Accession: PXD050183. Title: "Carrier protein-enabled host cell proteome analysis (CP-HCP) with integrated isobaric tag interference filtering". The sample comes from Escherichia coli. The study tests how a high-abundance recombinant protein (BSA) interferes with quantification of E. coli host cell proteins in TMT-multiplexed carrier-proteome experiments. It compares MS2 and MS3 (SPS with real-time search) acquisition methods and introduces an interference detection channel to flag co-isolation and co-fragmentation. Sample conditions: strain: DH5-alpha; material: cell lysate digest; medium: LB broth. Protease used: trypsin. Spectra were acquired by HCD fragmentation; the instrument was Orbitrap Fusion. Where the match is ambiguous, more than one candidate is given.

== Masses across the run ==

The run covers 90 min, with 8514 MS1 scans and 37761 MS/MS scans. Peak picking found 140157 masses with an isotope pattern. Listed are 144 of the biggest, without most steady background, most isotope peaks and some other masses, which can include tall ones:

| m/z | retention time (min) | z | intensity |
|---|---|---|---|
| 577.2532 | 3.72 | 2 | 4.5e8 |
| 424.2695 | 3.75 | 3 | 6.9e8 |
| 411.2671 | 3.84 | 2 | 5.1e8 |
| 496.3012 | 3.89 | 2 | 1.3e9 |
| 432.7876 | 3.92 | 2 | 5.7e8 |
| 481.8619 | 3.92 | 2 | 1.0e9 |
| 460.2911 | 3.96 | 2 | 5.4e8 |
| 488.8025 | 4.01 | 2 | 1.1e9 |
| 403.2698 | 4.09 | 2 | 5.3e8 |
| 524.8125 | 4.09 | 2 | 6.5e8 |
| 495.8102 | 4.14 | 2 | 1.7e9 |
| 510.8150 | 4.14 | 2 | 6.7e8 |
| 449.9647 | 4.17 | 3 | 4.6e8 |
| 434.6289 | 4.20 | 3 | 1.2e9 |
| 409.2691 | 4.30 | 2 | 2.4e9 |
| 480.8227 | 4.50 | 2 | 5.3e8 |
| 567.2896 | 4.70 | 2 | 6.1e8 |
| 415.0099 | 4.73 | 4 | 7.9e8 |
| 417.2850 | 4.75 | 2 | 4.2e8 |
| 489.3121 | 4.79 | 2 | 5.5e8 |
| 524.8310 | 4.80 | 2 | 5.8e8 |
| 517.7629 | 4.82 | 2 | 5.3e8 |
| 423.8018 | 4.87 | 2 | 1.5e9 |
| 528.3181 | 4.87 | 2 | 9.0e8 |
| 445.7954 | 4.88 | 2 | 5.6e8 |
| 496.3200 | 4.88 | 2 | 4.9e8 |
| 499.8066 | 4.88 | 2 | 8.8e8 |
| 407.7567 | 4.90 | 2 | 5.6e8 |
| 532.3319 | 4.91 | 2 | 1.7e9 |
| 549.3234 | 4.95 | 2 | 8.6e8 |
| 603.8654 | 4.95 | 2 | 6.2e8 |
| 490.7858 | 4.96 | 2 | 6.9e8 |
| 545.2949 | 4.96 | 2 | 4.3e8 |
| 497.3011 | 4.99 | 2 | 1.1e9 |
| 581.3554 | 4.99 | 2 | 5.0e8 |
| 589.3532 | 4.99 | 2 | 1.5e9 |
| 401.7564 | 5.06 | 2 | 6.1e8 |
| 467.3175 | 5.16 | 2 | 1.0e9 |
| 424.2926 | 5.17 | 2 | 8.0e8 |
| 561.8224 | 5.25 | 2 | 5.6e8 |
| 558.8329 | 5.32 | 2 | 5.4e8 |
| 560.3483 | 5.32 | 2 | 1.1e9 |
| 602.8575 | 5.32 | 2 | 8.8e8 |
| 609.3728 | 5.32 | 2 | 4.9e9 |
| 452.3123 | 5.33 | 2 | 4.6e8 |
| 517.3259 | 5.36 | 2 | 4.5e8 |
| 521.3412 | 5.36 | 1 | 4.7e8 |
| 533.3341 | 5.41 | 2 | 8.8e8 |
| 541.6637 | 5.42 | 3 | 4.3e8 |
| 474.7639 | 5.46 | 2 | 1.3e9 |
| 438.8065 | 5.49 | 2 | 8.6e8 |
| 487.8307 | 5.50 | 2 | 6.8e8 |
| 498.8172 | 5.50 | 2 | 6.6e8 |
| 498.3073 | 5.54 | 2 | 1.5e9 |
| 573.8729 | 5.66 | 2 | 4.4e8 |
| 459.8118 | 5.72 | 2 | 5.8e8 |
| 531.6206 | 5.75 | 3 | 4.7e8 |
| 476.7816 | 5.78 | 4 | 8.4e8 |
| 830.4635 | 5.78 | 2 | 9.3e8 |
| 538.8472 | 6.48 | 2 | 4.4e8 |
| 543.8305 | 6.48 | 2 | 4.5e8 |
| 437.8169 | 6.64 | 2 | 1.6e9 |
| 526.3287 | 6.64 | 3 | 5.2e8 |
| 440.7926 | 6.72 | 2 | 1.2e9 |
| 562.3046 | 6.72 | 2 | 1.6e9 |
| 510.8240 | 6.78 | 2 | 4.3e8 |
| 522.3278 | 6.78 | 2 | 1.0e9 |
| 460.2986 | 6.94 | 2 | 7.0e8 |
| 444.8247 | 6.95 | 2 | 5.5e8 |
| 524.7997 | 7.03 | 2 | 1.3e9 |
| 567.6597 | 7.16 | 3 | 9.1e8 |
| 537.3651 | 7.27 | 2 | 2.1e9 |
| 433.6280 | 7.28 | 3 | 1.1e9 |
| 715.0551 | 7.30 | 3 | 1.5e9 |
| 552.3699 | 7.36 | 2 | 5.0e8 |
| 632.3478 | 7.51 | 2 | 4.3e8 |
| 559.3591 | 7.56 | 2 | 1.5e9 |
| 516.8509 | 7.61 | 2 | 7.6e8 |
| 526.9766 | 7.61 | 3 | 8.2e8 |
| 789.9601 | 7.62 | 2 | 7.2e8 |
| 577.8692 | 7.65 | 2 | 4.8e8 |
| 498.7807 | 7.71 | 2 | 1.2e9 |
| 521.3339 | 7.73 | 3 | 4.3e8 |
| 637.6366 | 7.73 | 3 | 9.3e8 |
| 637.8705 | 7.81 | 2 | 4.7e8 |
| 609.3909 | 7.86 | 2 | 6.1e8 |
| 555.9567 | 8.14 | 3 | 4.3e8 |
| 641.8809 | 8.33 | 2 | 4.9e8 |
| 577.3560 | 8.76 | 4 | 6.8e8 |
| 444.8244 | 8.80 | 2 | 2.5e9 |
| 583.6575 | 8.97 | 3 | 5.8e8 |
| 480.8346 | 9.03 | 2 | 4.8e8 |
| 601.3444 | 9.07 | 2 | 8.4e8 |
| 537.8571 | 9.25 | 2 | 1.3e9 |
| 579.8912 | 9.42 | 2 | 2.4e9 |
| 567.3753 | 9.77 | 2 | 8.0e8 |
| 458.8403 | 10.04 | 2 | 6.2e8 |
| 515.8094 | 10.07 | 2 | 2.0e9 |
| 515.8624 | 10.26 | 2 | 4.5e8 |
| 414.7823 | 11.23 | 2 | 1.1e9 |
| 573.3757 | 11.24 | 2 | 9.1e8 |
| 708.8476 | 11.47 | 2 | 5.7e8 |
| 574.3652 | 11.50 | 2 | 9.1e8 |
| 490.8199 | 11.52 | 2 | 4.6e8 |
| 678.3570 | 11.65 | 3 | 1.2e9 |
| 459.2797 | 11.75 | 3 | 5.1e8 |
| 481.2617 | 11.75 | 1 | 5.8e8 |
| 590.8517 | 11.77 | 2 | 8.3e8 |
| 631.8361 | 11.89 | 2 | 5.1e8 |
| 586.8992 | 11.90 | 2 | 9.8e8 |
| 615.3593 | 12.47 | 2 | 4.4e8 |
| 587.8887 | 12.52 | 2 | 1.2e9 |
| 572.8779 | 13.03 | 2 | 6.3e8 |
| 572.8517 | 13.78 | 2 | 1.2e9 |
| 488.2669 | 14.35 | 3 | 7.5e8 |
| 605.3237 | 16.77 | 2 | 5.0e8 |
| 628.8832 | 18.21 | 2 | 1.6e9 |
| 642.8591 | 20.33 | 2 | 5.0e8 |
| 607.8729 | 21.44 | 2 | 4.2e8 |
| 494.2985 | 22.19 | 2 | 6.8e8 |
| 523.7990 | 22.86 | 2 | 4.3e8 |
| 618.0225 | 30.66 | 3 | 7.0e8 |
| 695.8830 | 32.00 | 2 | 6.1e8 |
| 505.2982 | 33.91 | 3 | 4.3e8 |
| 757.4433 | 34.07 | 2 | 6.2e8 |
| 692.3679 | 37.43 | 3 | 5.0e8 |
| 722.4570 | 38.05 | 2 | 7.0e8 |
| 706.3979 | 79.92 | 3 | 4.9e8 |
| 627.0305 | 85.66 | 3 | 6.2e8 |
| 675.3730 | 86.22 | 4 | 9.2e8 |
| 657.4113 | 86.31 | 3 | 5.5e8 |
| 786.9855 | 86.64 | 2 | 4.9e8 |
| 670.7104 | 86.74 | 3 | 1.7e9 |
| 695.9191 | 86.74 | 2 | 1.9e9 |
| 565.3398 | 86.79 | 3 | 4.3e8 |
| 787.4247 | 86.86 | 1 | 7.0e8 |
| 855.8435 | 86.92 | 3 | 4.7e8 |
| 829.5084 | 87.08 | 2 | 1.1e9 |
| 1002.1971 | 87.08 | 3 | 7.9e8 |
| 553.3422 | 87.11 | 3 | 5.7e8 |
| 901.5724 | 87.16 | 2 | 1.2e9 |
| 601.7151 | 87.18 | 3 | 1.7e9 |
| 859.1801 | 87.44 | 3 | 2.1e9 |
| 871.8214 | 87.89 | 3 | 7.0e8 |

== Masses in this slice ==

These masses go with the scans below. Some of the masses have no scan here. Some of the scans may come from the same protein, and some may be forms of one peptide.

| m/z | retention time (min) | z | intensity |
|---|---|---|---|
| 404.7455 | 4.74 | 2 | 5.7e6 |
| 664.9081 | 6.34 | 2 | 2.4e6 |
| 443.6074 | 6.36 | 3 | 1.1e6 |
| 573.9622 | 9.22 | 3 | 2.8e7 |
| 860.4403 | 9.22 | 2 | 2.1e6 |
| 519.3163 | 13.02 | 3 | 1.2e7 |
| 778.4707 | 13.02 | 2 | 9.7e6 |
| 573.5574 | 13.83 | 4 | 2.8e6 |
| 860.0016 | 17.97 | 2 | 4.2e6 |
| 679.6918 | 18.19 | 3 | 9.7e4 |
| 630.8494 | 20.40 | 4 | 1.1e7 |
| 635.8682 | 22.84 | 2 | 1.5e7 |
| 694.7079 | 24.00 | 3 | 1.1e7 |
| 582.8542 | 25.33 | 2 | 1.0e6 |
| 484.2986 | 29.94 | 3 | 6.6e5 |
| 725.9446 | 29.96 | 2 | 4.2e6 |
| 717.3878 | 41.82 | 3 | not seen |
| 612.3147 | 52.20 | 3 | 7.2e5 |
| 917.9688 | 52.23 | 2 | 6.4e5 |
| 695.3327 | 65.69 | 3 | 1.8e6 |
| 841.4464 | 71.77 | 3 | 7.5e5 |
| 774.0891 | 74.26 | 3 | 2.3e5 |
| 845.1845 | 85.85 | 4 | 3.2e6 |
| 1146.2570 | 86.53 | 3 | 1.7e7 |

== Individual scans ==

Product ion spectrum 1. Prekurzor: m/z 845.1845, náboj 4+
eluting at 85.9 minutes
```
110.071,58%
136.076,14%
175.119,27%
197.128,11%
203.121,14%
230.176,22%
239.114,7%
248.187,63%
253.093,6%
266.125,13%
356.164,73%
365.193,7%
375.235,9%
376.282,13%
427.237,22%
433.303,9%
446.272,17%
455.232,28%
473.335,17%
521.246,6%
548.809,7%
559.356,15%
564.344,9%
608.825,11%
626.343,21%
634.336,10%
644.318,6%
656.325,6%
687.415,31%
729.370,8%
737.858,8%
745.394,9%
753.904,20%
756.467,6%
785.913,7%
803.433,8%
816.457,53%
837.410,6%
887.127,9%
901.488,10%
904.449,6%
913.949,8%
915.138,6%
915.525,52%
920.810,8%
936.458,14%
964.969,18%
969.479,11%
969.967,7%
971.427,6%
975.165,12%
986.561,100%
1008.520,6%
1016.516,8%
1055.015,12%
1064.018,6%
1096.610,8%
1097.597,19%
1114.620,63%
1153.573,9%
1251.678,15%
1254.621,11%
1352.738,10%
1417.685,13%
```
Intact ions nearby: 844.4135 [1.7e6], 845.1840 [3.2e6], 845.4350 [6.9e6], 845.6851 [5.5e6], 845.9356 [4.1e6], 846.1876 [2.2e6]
Interpretation: (tmt)-Q(-nh3)IMVYTHDSIGLGEDGPTHQAVEQLASLR (0.55)
Interpreted peaks: [(110.071, "imm. H"), (136.076, "imm. Y"), (175.119, "y1"), (239.114, "int(TH)"), (253.093, "int(HD)"), (266.125, "int(HQ)"), (375.235, "y3"), (446.272, "y4"), (548.809, "y10-H2O²⁺"), (559.356, "y5"), (626.343, "y11²⁺"), (644.318, "b9²⁺"), (687.415, "y6"), (729.370, "b11²⁺"), (745.394, "y14-NH3²⁺"), (753.904, "y14²⁺"), (785.913, "b12²⁺"), (816.457, "y7"), (904.449, "y17²⁺"), (915.525, "y8"), (936.458, "b15²⁺"), (964.969, "b16²⁺"), (986.561, "y9"), (1055.015, "b18-H2O²⁺"), (1064.018, "b18²⁺"), (1096.610, "y10-H2O"), (1097.597, "y10-NH3"), (1114.620, "y10"), (1251.678, "y11"), (1352.738, "y12")]

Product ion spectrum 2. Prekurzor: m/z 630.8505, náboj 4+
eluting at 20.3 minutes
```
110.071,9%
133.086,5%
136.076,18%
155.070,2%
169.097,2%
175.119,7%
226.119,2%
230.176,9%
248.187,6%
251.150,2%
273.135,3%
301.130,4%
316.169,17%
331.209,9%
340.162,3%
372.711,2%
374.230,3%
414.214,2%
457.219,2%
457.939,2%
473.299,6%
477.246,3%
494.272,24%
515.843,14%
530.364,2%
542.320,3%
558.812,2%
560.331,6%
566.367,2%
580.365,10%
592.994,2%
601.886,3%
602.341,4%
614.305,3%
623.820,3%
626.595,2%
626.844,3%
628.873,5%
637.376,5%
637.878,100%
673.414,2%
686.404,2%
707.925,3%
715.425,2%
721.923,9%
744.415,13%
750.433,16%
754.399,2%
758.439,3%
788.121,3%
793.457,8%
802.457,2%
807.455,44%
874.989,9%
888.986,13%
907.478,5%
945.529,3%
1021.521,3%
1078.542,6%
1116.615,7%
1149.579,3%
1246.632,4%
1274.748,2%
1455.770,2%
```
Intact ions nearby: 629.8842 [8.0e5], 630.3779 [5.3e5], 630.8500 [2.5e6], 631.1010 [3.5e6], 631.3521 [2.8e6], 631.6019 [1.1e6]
Interpretation: (tmt)-GSVSLK(tmt)EDPAGNYIHYGVR (0.99)
Interpreted peaks: [(110.071, "imm. H"), (136.076, "imm. Y"), (169.097, "int(PA)"), (175.119, "y1"), (226.119, "int(PAG)"), (251.150, "int(IH)"), (273.135, "int(HY-CO)"), (301.130, "int(HY)"), (316.169, "y5²⁺"), (331.209, "y3"), (340.162, "int(PAGN)"), (372.711, "y6²⁺"), (374.230, "b2"), (414.214, "int(YIH)"), (457.219, "int(HYGV)"), (473.299, "b3"), (477.246, "y4-NH3"), (494.272, "y4"), (515.843, "b6²⁺"), (542.320, "b4-H2O"), (560.331, "b4"), (580.365, "b7²⁺"), (602.341, "int(K(tmt)ED)"), (614.305, "y5-NH3"), (623.820, "y11²⁺"), (626.595, "parent-NH3⁴⁺"), (626.844, "parent-NH3⁴⁺ M+1"), (628.873, "b8-H2O²⁺"), (637.878, "b8²⁺"), (673.414, "b5"), (686.404, "b9²⁺"), (715.425, "int(LK(tmt)ED)"), (721.923, "b10²⁺"), (744.415, "y6"), (750.433, "b11²⁺"), (807.455, "b12²⁺"), (888.986, "b13²⁺"), (907.478, "y7"), (945.529, "b14²⁺"), (1021.521, "y8"), (1078.542, "y9"), (1149.579, "y10"), (1246.632, "y11"), (1274.748, "b8")]

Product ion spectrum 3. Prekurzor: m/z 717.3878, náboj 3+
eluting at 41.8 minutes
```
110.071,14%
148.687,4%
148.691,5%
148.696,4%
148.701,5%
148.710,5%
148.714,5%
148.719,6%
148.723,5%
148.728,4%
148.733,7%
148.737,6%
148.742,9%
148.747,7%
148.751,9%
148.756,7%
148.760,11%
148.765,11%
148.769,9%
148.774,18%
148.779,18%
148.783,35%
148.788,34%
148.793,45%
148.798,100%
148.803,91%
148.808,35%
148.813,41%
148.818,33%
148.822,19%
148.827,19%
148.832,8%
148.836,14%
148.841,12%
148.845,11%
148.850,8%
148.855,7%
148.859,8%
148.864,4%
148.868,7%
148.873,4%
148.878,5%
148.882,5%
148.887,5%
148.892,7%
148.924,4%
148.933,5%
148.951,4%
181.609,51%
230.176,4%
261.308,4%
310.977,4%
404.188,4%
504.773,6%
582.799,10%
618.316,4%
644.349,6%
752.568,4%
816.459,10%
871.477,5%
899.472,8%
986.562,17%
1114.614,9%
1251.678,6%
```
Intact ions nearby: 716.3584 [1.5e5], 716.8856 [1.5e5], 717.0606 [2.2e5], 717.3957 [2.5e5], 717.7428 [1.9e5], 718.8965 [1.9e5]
Interpretation: (tmt)-LGEDGPTHQAVEQLASLR (0.45)
Interpreted peaks: [(110.071, "imm. H"), (582.799, "b9²⁺"), (618.316, "b10²⁺"), (644.349, "b4"), (816.459, "y7"), (871.477, "a7"), (899.472, "b7"), (986.562, "y9"), (1114.614, "y10"), (1251.678, "y11")]

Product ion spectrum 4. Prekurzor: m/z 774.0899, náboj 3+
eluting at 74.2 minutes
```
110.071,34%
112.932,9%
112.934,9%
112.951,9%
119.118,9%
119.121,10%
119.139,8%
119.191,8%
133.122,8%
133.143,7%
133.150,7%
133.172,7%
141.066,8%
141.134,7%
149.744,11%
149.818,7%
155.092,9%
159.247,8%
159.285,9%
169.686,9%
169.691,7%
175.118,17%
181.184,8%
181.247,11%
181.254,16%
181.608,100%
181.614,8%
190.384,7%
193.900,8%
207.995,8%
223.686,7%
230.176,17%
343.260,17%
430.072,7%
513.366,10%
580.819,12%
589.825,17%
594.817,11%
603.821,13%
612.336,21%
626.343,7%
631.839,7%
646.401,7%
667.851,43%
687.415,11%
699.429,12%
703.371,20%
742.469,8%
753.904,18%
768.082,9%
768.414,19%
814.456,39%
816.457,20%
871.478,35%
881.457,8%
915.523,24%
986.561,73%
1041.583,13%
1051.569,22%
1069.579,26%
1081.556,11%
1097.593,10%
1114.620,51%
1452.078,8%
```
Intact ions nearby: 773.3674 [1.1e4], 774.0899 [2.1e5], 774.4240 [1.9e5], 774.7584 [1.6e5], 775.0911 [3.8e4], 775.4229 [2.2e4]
Interpretation: (tmt)-IGLGEDGPTHQAVEQLASLR (0.99)
Interpreted peaks: [(110.071, "imm. H"), (175.118, "y1"), (343.260, "b1"), (513.366, "b3"), (594.817, "b10-H2O²⁺"), (603.821, "b10²⁺"), (626.343, "y11²⁺"), (667.851, "b11²⁺"), (687.415, "y6"), (699.429, "b5"), (703.371, "b12²⁺"), (753.904, "y14²⁺"), (768.082, "parent-H2O³⁺"), (768.414, "parent-NH3³⁺"), (814.456, "b6"), (816.457, "y7"), (871.478, "b7"), (881.457, "b15²⁺"), (915.523, "y8"), (986.561, "y9"), (1041.583, "a9"), (1051.569, "b9-H2O"), (1069.579, "b9"), (1097.593, "y10-NH3"), (1114.620, "y10")]

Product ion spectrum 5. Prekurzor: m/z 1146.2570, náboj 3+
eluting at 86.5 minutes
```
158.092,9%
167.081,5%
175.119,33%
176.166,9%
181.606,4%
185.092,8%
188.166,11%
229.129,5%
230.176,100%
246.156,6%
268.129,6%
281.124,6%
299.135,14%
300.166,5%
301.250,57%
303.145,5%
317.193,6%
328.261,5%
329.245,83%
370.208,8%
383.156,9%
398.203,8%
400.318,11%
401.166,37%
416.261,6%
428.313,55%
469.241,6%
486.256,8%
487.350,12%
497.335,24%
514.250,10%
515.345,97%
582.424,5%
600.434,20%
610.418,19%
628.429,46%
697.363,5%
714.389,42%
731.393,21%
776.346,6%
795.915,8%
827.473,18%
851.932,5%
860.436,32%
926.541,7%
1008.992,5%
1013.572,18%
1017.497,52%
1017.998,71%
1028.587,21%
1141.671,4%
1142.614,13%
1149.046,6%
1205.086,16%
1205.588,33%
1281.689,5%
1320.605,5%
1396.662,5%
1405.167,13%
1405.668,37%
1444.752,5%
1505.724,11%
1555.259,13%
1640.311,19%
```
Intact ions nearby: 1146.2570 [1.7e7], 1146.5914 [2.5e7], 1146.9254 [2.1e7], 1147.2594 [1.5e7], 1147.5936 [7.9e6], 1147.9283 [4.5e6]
Interpretation: (tmt)-VVSLPSTDIFDAQDEEYRESVLPSNVAAR (0.99)
Interpreted peaks: [(158.092, "y1-NH3"), (167.081, "int(PS-H2O)"), (175.119, "y1"), (185.092, "int(PS)"), (229.129, "y2-NH3"), (246.156, "y2"), (281.124, "int(PSN-H2O)"), (299.135, "int(PSN)"), (300.166, "y3-NH3"), (317.193, "y3"), (398.203, "int(PSNV)"), (401.166, "int(PSTD)"), (416.261, "y4"), (469.241, "int(PSNVA)"), (514.250, "int(PSTDI)"), (610.418, "b4-H2O"), (628.429, "b4"), (697.363, "y7-NH3"), (714.389, "y7"), (731.393, "y13²⁺"), (795.915, "y14²⁺"), (827.473, "y8"), (860.436, "y15²⁺"), (926.541, "y9"), (1008.992, "y18-NH3²⁺"), (1013.572, "y10"), (1017.497, "y18²⁺"), (1017.998, "y18²⁺ M+1"), (1028.587, "b8"), (1141.671, "b9"), (1142.614, "y11"), (1205.086, "y21²⁺"), (1205.588, "y21²⁺ M+1"), (1281.689, "y12-NH3"), (1396.662, "y25-NH3²⁺"), (1405.167, "y25²⁺"), (1405.668, "y25²⁺ M+1"), (1444.752, "y13-NH3")]

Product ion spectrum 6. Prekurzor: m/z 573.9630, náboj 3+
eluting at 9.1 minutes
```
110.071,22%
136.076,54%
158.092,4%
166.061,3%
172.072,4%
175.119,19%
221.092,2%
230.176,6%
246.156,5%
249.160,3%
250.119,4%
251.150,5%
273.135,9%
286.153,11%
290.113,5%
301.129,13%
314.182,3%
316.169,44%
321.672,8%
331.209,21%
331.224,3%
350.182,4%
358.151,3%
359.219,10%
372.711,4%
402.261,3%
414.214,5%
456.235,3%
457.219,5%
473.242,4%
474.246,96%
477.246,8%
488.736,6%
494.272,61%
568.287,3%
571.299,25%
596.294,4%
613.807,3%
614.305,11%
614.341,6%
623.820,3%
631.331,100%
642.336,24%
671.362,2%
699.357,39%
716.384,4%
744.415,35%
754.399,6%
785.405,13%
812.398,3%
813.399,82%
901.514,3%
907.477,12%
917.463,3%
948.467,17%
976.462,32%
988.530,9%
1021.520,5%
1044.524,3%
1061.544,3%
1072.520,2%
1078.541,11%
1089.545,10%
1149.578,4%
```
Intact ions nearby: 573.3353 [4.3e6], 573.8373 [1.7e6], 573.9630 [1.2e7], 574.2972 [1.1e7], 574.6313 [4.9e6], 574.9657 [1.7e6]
Compared with scan 2, the neutral mass is about 800.51 Da lighter. Shared peaks include that scan's y5²⁺, y6, y6²⁺, y7, y8, y9, y10 and y11²⁺.
Interpretation: (tmt)-EDPAGNYIHYGVR (0.99)
Interpreted peaks: [(110.071, "imm. H"), (136.076, "imm. Y"), (158.092, "y1-NH3"), (172.072, "int(GN)"), (175.119, "y1"), (221.092, "int(YG)"), (251.150, "int(IH)"), (273.135, "int(HY-CO)"), (301.129, "int(HY)"), (314.182, "y3-NH3"), (316.169, "y5²⁺"), (331.209, "y3"), (358.151, "int(HYG)"), (372.711, "y6²⁺"), (414.214, "int(YIH)"), (457.219, "int(HYGV)"), (477.246, "y4-NH3"), (494.272, "y4"), (568.287, "parent-NH3³⁺"), (613.807, "b9²⁺"), (614.305, "y5-NH3"), (623.820, "y11²⁺"), (631.331, "y5"), (642.336, "b4"), (699.357, "b5"), (744.415, "y6"), (813.399, "b6"), (907.477, "y7"), (948.467, "a7"), (976.462, "b7"), (1021.520, "y8"), (1061.544, "a8"), (1072.520, "b8-NH3"), (1078.541, "y9"), (1089.545, "b8"), (1149.578, "y10")]

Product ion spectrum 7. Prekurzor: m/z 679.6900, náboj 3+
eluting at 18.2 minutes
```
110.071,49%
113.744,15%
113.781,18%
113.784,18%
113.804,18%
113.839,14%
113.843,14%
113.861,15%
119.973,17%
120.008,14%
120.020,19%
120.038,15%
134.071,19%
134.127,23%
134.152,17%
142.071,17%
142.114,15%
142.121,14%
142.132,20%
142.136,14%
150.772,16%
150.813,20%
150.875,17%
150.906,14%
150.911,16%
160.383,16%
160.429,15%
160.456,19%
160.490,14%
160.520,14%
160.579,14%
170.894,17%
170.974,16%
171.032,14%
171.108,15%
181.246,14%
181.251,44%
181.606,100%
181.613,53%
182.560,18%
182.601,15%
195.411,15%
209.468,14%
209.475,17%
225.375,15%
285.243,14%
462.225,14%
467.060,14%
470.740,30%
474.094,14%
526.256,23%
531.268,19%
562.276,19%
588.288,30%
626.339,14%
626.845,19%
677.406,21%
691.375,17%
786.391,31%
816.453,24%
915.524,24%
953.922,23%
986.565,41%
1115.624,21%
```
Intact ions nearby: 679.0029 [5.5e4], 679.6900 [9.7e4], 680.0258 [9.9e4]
Against scan 4, this peptide measures about 283.20 Da lighter. The peaks in common include scan 4's y7, y8, y9 and y11²⁺. Shifted by that mass, divided by the ion's charge: scan 4's b6 to 531.268 (b3 here), b7 to 588.288 (b4 here), b9 to 786.391 (b6 here), b10²⁺ to 462.225 (b7²⁺ here), b11²⁺ to 526.256 (b8²⁺ here).
Interpretation: (tmt)-GEDGPTHQAVEQLASLR (0.55)
Interpreted peaks: [(110.071, "imm. H"), (462.225, "b7²⁺"), (526.256, "b8²⁺"), (531.268, "b3"), (588.288, "b4"), (626.339, "y11²⁺"), (626.845, "y11²⁺ M+1"), (786.391, "b6"), (816.453, "y7"), (915.524, "y8"), (986.565, "y9")]

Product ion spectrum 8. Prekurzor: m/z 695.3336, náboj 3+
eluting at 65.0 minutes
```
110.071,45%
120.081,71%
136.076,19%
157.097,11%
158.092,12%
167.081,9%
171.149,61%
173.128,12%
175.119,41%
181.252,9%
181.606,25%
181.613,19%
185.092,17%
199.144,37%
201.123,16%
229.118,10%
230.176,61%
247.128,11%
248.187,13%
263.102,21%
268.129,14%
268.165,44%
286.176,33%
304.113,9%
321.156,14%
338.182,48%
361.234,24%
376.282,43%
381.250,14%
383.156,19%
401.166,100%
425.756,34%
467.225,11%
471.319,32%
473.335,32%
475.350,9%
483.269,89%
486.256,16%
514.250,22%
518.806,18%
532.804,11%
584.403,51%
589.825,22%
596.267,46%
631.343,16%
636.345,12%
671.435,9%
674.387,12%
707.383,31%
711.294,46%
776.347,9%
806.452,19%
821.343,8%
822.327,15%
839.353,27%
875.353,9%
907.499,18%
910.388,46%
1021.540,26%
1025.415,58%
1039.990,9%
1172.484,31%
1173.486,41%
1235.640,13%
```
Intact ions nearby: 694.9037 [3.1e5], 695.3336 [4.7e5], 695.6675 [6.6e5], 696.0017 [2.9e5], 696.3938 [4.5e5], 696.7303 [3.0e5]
Interpretation: VVSLPSTDIFDAQDEEYR (0.99)
Interpreted peaks: [(120.081, "imm. F"), (136.076, "imm. Y"), (158.092, "y1-NH3"), (171.149, "a2"), (175.119, "y1"), (199.144, "b2"), (268.165, "b3-H2O"), (286.176, "b3"), (304.113, "int(STD)"), (321.156, "y2-NH3"), (338.182, "y2"), (381.250, "b4-H2O"), (401.166, "int(PSTD)"), (467.225, "y3"), (514.250, "int(PSTDI)"), (596.267, "y4"), (711.294, "y5"), (821.343, "y6-H2O"), (822.327, "y6-NH3"), (839.353, "y6"), (910.388, "y7"), (1025.415, "y8"), (1172.484, "y9"), (1173.486, "y9 M+1")]

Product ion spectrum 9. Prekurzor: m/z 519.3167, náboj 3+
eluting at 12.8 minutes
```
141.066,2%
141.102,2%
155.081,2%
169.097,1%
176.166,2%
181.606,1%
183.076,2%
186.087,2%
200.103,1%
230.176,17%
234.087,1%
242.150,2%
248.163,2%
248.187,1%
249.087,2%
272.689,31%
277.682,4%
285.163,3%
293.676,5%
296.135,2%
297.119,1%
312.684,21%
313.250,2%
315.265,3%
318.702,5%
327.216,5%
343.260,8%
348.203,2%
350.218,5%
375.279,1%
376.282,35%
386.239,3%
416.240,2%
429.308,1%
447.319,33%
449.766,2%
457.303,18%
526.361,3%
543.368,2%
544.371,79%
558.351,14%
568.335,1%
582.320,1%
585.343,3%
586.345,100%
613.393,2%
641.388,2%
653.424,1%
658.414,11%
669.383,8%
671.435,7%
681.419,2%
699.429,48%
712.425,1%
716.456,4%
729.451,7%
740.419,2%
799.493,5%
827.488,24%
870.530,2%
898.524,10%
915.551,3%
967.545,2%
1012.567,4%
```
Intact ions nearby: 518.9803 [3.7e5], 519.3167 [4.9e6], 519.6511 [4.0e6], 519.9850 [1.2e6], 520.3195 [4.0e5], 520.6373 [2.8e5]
Interpretation: (tmt)-INELQANPAK(tmt) (0.99)
Interpreted peaks: [(141.102, "int(PA-CO)"), (169.097, "int(PA)"), (186.087, "int(AN)"), (272.689, "y3²⁺"), (315.265, "a1"), (343.260, "b1"), (376.282, "y1"), (429.308, "a2"), (447.319, "y2"), (457.303, "b2"), (526.361, "y3-H2O"), (544.371, "y3"), (558.351, "a3"), (568.335, "b3-H2O"), (586.345, "b3"), (641.388, "y4-NH3"), (658.414, "y4"), (671.435, "a4"), (681.419, "b4-H2O"), (699.429, "b4"), (712.425, "y5-NH3"), (729.451, "y5"), (799.493, "a5"), (827.488, "b5"), (870.530, "a6"), (898.524, "b6"), (1012.567, "b7")]

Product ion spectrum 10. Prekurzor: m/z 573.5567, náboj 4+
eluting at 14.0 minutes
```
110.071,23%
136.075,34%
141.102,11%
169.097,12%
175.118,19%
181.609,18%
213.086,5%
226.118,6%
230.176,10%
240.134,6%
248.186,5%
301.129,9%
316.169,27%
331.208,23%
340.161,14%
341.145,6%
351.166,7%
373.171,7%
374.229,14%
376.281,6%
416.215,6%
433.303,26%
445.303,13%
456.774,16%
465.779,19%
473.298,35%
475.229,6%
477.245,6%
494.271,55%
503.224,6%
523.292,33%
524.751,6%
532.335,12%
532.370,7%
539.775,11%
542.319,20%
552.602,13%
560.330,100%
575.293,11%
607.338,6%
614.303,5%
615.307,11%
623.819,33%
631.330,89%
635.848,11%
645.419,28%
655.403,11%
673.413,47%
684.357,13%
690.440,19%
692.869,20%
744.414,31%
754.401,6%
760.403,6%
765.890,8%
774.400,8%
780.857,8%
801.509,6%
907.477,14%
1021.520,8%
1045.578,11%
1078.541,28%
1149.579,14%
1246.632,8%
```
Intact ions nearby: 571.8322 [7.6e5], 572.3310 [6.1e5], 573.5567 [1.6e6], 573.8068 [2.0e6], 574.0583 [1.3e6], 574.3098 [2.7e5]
Compared with scan 2, the neutral mass is about 229.18 Da lighter. The peaks in common include that scan's y5²⁺, y6, y7, y8, y9, y10, y11 and y11²⁺. Shifted by that mass, divided by the ion's charge: scan 2's b7²⁺ to 465.779, b8 to 1045.578, b8²⁺ to 523.292, b10²⁺ to 607.338, b11²⁺ to 635.848.
Interpretation: GSVSLK(tmt)EDPAGNYIHYGVR (0.99)
Interpreted peaks: [(110.071, "imm. H"), (136.075, "imm. Y"), (141.102, "int(PA-CO)"), (169.097, "int(PA)"), (175.118, "y1"), (213.086, "int(DP)"), (226.118, "b3-H2O"), (301.129, "int(HY)"), (316.169, "y5²⁺"), (331.208, "y3"), (340.161, "int(PAGN)"), (341.145, "int(DPAG)"), (416.215, "y11³⁺"), (456.774, "b7-H2O²⁺"), (465.779, "b7²⁺"), (477.245, "y4-NH3"), (494.271, "y4"), (503.224, "int(PAGNY)"), (523.292, "b8²⁺"), (539.775, "y9²⁺"), (575.293, "y10²⁺"), (607.338, "b10²⁺"), (614.303, "y5-NH3"), (615.307, "y11-NH3²⁺"), (623.819, "y11²⁺"), (631.330, "y5"), (635.848, "b11²⁺"), (684.357, "b12-NH3²⁺"), (692.869, "b12²⁺"), (744.414, "y6"), (765.890, "b13-NH3²⁺"), (774.400, "b13²⁺"), (801.509, "b6"), (907.477, "y7"), (1021.520, "y8"), (1045.578, "b8"), (1078.541, "y9"), (1149.579, "y10"), (1246.632, "y11")]

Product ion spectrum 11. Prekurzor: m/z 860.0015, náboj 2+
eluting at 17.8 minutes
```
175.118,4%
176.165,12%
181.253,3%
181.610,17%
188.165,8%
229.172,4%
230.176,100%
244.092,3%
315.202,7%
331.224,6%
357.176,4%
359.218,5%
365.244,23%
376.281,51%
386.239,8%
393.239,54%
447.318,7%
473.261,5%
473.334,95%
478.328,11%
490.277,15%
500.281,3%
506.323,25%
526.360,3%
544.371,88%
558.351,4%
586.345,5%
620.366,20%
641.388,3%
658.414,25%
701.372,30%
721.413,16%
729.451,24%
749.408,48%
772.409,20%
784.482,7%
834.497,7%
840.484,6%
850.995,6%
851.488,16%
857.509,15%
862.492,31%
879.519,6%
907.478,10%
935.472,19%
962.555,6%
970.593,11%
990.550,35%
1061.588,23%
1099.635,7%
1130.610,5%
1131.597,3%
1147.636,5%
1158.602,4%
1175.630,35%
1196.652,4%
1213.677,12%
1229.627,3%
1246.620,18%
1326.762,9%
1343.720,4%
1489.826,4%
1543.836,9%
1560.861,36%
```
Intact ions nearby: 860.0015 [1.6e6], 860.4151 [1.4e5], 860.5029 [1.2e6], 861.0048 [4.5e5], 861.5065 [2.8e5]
Relative to scan 9, the neutral mass is about 163.06 Da heavier. Recurring here: scan 9's y1, y2, y3, y4 and y5. Shifted by that mass: that scan's b1 to 506.323 (b2 here), b2 to 620.366 (b3 here), b3 to 749.408 (b4 here), b4 to 862.492 (b5 here), b5 to 990.550 (b6 here).
Interpretation: (tmt)-YINELQANPAK(tmt) (0.99)
Interpreted peaks: [(244.092, "int(NE)"), (357.176, "int(INE)"), (365.244, "a1"), (376.281, "y1"), (393.239, "b1"), (447.318, "y2"), (478.328, "a2"), (506.323, "b2"), (526.360, "y3-H2O"), (544.371, "y3"), (620.366, "b3"), (641.388, "y4-NH3"), (658.414, "y4"), (721.413, "a4"), (729.451, "y5"), (749.408, "b4"), (834.497, "a5"), (840.484, "y6-NH3"), (850.995, "parent-H2O²⁺"), (851.488, "parent-NH3²⁺"), (857.509, "y6"), (862.492, "b5"), (962.555, "a6"), (970.593, "y7"), (990.550, "b6"), (1061.588, "b7"), (1099.635, "y8"), (1147.636, "a8"), (1158.602, "b8-NH3"), (1175.630, "b8"), (1196.652, "y9-NH3"), (1213.677, "y9"), (1326.762, "y10"), (1343.720, "b10")]

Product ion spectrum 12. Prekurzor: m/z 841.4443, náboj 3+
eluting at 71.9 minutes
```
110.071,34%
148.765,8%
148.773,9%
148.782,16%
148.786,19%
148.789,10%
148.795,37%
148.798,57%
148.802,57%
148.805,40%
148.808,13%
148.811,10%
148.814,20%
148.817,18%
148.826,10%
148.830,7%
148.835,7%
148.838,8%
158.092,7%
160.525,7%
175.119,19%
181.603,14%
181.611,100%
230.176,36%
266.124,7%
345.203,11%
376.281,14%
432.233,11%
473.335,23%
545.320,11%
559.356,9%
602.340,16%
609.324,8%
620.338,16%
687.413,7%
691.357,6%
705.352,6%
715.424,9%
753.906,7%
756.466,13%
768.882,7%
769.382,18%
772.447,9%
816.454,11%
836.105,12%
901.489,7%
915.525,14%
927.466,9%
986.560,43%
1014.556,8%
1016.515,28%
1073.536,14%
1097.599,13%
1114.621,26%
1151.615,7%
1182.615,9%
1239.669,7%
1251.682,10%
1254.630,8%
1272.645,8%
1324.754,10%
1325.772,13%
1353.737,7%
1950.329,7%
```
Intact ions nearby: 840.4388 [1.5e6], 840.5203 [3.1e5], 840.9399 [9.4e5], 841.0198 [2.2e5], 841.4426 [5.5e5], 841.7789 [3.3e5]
Relative to scan 4, the neutral mass is about 202.06 Da heavier. The peaks in common include that scan's y1, y6, y7, y8, y9, y10 and y14²⁺. Moved by the same mass: scan 4's b1 to 545.320 (b3 here), b3 to 715.424 (b5 here), b5 to 901.489 (b7 here), b6 to 1016.515 (b8 here), b7 to 1073.536 (b9 here).
Interpretation: (tmt)-DSIGLGEDGPTHQAVEQLASLR (0.99)
Interpreted peaks: [(110.071, "imm. H"), (158.092, "y1-NH3"), (175.119, "y1"), (345.203, "b1"), (432.233, "b2"), (545.320, "b3"), (559.356, "y5"), (602.340, "b4"), (687.413, "y6"), (715.424, "b5"), (753.906, "y14²⁺"), (768.882, "b13²⁺"), (772.447, "b6"), (816.454, "y7"), (901.489, "b7"), (915.525, "y8"), (986.560, "y9"), (1016.515, "b8"), (1073.536, "b9"), (1097.599, "y10-NH3"), (1114.621, "y10"), (1251.682, "y11")]

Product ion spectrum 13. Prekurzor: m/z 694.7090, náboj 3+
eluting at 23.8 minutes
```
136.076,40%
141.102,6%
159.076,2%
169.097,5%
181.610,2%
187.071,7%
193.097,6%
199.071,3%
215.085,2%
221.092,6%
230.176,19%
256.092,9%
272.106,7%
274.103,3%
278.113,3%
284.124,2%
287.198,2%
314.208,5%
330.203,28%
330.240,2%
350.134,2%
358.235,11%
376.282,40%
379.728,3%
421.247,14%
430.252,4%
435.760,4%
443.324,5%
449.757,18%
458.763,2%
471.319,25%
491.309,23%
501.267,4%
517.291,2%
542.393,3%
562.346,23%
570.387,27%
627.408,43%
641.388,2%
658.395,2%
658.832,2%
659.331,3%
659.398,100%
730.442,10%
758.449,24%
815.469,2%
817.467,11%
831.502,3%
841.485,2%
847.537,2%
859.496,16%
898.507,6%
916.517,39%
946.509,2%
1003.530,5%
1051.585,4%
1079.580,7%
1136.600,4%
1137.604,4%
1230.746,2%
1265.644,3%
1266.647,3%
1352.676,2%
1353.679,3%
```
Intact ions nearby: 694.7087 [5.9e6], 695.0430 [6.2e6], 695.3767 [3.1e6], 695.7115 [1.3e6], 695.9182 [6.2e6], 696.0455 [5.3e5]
Interpretation: (tmt)-GAIVGMTGYGESAPADK(tmt) (0.99)
Interpreted peaks: [(136.076, "imm. Y"), (141.102, "int(AP-CO)"), (159.076, "int(TG)"), (169.097, "int(AP)"), (187.071, "int(GE)"), (193.097, "int(GY-CO)"), (221.092, "int(GY)"), (256.092, "int(GES-H2O)"), (274.103, "int(GES)"), (278.113, "int(GYG)"), (284.124, "int(PAD)"), (287.198, "b1"), (330.203, "y4²⁺"), (330.240, "a2"), (350.134, "int(YGE)"), (358.235, "b2"), (376.282, "y1"), (443.324, "a3"), (471.319, "b3"), (491.309, "y2"), (542.393, "a4"), (562.346, "y3"), (570.387, "b4"), (627.408, "b5"), (641.388, "y4-H2O"), (659.398, "y4"), (730.442, "y5"), (758.449, "b6"), (817.467, "y6"), (831.502, "a7"), (841.485, "b7-H2O"), (859.496, "b7"), (898.507, "b8-H2O"), (916.517, "b8"), (946.509, "y7"), (1003.530, "y8"), (1051.585, "a9"), (1079.580, "b9"), (1136.600, "b10"), (1137.604, "b10 M+1"), (1265.644, "b11"), (1266.647, "b11 M+1"), (1352.676, "b12"), (1353.679, "b12 M+1")]

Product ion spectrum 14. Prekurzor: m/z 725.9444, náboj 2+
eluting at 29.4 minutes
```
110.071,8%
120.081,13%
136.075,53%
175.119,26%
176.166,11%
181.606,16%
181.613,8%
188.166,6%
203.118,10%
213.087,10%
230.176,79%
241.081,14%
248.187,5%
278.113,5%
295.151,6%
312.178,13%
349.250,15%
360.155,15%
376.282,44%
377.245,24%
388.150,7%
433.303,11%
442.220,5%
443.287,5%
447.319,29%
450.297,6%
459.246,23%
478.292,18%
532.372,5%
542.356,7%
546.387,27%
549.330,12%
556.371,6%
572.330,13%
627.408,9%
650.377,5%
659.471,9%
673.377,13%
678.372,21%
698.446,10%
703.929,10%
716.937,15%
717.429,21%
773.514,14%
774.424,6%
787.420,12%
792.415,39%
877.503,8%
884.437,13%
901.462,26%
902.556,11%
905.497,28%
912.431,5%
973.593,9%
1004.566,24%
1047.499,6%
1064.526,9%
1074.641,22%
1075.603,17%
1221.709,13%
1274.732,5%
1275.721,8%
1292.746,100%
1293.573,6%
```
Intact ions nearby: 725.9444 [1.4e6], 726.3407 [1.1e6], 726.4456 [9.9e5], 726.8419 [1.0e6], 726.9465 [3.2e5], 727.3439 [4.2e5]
Interpretation: (tmt)-FTAENIVAK(tmt) (0.99)
Interpreted peaks: [(120.081, "imm. F"), (349.250, "a1"), (376.282, "y1"), (377.245, "b1"), (447.319, "y2"), (450.297, "a2"), (478.292, "b2"), (546.387, "y3"), (549.330, "b3"), (650.377, "a4"), (659.471, "y4"), (678.372, "b4"), (716.937, "parent-H2O²⁺"), (717.429, "parent-NH3²⁺"), (773.514, "y5"), (792.415, "b5"), (877.503, "a6"), (902.556, "y6"), (905.497, "b6"), (973.593, "y7"), (1004.566, "b7"), (1074.641, "y8"), (1075.603, "b8")]

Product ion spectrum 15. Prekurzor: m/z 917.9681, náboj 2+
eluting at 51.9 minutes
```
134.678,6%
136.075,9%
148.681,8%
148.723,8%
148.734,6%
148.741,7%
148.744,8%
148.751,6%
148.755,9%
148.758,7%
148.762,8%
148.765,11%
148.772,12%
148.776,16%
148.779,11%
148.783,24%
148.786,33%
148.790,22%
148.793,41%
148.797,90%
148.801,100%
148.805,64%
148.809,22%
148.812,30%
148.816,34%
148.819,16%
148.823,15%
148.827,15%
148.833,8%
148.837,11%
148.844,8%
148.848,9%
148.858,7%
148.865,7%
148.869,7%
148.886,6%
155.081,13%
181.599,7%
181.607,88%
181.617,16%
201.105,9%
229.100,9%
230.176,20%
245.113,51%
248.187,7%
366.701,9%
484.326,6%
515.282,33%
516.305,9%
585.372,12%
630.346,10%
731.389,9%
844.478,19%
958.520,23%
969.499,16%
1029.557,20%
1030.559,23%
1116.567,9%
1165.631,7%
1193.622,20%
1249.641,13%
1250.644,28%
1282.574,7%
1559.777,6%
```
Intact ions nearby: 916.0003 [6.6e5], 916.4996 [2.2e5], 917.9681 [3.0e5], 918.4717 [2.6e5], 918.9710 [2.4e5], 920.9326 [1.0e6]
Interpretation: (tmt)-ASQNTLNAYGPMLPE (0.90)
Interpreted peaks: [(136.075, "imm. Y"), (245.113, "y2"), (516.305, "b3"), (630.346, "b4"), (731.389, "b5"), (844.478, "b6"), (958.520, "b7"), (1029.557, "b8"), (1030.559, "b8 M+1"), (1249.641, "b10")]

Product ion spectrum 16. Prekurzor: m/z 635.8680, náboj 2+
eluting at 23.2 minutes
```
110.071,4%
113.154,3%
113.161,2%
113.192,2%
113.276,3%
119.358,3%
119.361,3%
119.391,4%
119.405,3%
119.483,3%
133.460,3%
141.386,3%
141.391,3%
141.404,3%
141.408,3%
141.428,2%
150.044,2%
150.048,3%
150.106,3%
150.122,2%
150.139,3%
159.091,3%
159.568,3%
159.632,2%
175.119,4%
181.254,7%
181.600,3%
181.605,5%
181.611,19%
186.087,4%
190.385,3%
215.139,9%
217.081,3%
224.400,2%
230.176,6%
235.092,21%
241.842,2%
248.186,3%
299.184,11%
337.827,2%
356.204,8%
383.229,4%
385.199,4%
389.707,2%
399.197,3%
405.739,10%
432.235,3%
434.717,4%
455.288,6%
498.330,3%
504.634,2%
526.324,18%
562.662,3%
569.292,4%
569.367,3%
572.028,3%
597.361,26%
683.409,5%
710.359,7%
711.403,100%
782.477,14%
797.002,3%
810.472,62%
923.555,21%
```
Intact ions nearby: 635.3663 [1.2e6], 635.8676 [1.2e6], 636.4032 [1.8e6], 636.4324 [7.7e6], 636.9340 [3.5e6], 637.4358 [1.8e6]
Interpretation: (tmt)-GPAAANVIITD (0.99)
Interpreted peaks: [(186.087, "int(AN)"), (215.139, "int(IT)"), (217.081, "y2-H2O"), (235.092, "y2"), (455.288, "b3"), (498.330, "a4"), (526.324, "b4"), (569.367, "a5"), (597.361, "b5"), (683.409, "a6"), (711.403, "b6"), (782.477, "a7"), (810.472, "b7"), (923.555, "b8")]

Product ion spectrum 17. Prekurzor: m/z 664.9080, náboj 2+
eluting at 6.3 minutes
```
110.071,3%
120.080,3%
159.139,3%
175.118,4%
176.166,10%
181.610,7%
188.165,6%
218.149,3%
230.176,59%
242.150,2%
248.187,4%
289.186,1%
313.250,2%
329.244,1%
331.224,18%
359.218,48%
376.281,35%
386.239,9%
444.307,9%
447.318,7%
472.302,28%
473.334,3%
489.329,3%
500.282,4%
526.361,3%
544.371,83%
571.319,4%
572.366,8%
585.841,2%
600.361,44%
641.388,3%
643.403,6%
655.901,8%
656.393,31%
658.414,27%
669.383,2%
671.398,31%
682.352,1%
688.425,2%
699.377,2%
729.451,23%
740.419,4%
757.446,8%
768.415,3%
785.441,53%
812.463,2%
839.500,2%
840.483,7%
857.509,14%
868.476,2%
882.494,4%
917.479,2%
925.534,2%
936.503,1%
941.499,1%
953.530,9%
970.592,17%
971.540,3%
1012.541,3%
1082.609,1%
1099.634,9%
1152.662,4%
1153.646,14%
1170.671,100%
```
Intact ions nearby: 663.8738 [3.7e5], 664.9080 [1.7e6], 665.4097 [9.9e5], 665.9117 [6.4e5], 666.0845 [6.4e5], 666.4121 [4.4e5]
Relative to scan 9, this peptide measures about 227.13 Da lighter. Shared peaks include that scan's y1, y2, y3, y4 and y5. Moved by the same mass: scan 9's b3 to 359.218 (b1 here), b4 to 472.302 (b2 here), b5 to 600.361 (b3 here), b6 to 671.398 (b4 here), b7 to 785.441 (b5 here).
Interpretation: (tmt)-ELQANPAK(tmt) (0.99)
Interpreted peaks: [(242.150, "int(LQ)"), (331.224, "a1"), (359.218, "b1"), (376.281, "y1"), (444.307, "a2"), (447.318, "y2"), (472.302, "b2"), (526.361, "y3-H2O"), (544.371, "y3"), (572.366, "a3"), (600.361, "b3"), (641.388, "y4-NH3"), (643.403, "a4"), (655.901, "parent-H2O²⁺"), (656.393, "parent-NH3²⁺"), (658.414, "y4"), (671.398, "b4"), (729.451, "y5"), (757.446, "a5"), (768.415, "b5-NH3"), (785.441, "b5"), (840.483, "y6-NH3"), (857.509, "y6"), (882.494, "b6"), (925.534, "a7"), (936.503, "b7-NH3"), (953.530, "b7"), (970.592, "y7")]

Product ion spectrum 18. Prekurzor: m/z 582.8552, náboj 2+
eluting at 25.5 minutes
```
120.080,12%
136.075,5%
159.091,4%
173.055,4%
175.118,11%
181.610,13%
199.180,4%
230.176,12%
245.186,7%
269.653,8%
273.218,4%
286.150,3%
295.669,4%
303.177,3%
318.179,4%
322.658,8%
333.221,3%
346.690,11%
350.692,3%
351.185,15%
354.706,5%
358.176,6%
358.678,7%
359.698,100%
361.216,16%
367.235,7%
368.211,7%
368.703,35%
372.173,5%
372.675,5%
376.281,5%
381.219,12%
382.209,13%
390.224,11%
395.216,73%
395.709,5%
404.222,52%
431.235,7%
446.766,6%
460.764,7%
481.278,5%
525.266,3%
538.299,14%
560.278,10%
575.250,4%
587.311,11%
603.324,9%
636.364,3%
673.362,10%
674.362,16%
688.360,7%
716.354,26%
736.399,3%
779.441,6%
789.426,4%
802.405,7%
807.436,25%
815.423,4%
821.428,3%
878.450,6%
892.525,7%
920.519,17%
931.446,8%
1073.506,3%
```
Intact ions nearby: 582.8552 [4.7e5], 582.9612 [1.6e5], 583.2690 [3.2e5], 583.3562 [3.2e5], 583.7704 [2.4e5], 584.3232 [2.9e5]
Interpretation: (tmt)-HNGPTALIL (0.99)
Interpreted peaks: [(245.186, "y2"), (318.179, "b4²⁺"), (359.698, "b5-H2O²⁺"), (367.235, "b1"), (368.703, "b5²⁺"), (395.216, "b6-H2O²⁺"), (395.709, "b6-NH3²⁺"), (404.222, "b6²⁺"), (460.764, "b7²⁺"), (481.278, "b2"), (538.299, "b3"), (736.399, "b5"), (779.441, "a6"), (789.426, "b6-H2O"), (807.436, "b6"), (892.525, "a7"), (920.519, "b7")]

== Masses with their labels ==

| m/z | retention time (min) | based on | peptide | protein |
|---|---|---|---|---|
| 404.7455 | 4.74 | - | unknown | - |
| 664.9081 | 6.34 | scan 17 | (tmt)-ELQANPAK(tmt) | tktB |
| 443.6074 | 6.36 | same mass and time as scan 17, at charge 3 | (tmt)-ELQANPAK(tmt) | tktB |
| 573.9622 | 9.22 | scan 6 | (tmt)-EDPAGNYIHYGVR | tktB |
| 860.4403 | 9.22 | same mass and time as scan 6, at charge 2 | (tmt)-EDPAGNYIHYGVR | tktB |
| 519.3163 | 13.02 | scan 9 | (tmt)-INELQANPAK(tmt) | tktB |
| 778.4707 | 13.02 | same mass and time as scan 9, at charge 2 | (tmt)-INELQANPAK(tmt) | tktB |
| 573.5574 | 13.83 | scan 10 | GSVSLK(tmt)EDPAGNYIHYGVR | tktB |
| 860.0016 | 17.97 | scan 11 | (tmt)-YINELQANPAK(tmt) | tktB |
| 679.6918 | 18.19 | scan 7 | (tmt)-GEDGPTHQAVEQLASLR (uncertain) | tktB, if the peptide is right |
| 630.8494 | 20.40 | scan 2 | (tmt)-GSVSLK(tmt)EDPAGNYIHYGVR | tktB |
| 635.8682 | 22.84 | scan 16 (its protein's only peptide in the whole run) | (tmt)-GPAAANVIITD | cspB (rests on one peptide) |
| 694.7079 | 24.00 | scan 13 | (tmt)-GAIVGMTGYGESAPADK(tmt) | tktB |
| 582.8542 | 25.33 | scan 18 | (tmt)-HNGPTALIL | tktB |
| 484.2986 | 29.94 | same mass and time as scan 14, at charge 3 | (tmt)-FTAENIVAK(tmt) | tktB |
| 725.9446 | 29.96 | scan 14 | (tmt)-FTAENIVAK(tmt) | tktB |
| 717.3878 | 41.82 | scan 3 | (tmt)-LGEDGPTHQAVEQLASLR (only a guess) | tktB, if the peptide is right |
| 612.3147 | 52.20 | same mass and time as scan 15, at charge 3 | (tmt)-ASQNTLNAYGPMLPE | tktB |
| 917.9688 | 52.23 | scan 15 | (tmt)-ASQNTLNAYGPMLPE | tktB |
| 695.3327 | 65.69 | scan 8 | VVSLPSTDIFDAQDEEYR | tktB |
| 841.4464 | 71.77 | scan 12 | (tmt)-DSIGLGEDGPTHQAVEQLASLR | tktB |
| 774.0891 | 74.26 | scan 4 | (tmt)-IGLGEDGPTHQAVEQLASLR | tktB |
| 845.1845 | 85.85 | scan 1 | (tmt)-Q(-nh3)IMVYTHDSIGLGEDGPTHQAVEQLASLR (uncertain) | tktB, if the peptide is right |
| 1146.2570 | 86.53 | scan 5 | (tmt)-VVSLPSTDIFDAQDEEYRESVLPSNVAAR | tktB |

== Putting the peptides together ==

- Scans 2, 4, 5, 6, 8, 9, 10, 11, 12, 13, 14, 15, 17 and 18: 13 peptides of Transketolase 2 (tktB, P33570). These scans cover residues 343-353, 359-373, 391-409, 461-482, 509-517, 579-607, 626-642 and 649-657 of its 667 residues. Scans 1, 3 and 7 may belong here too.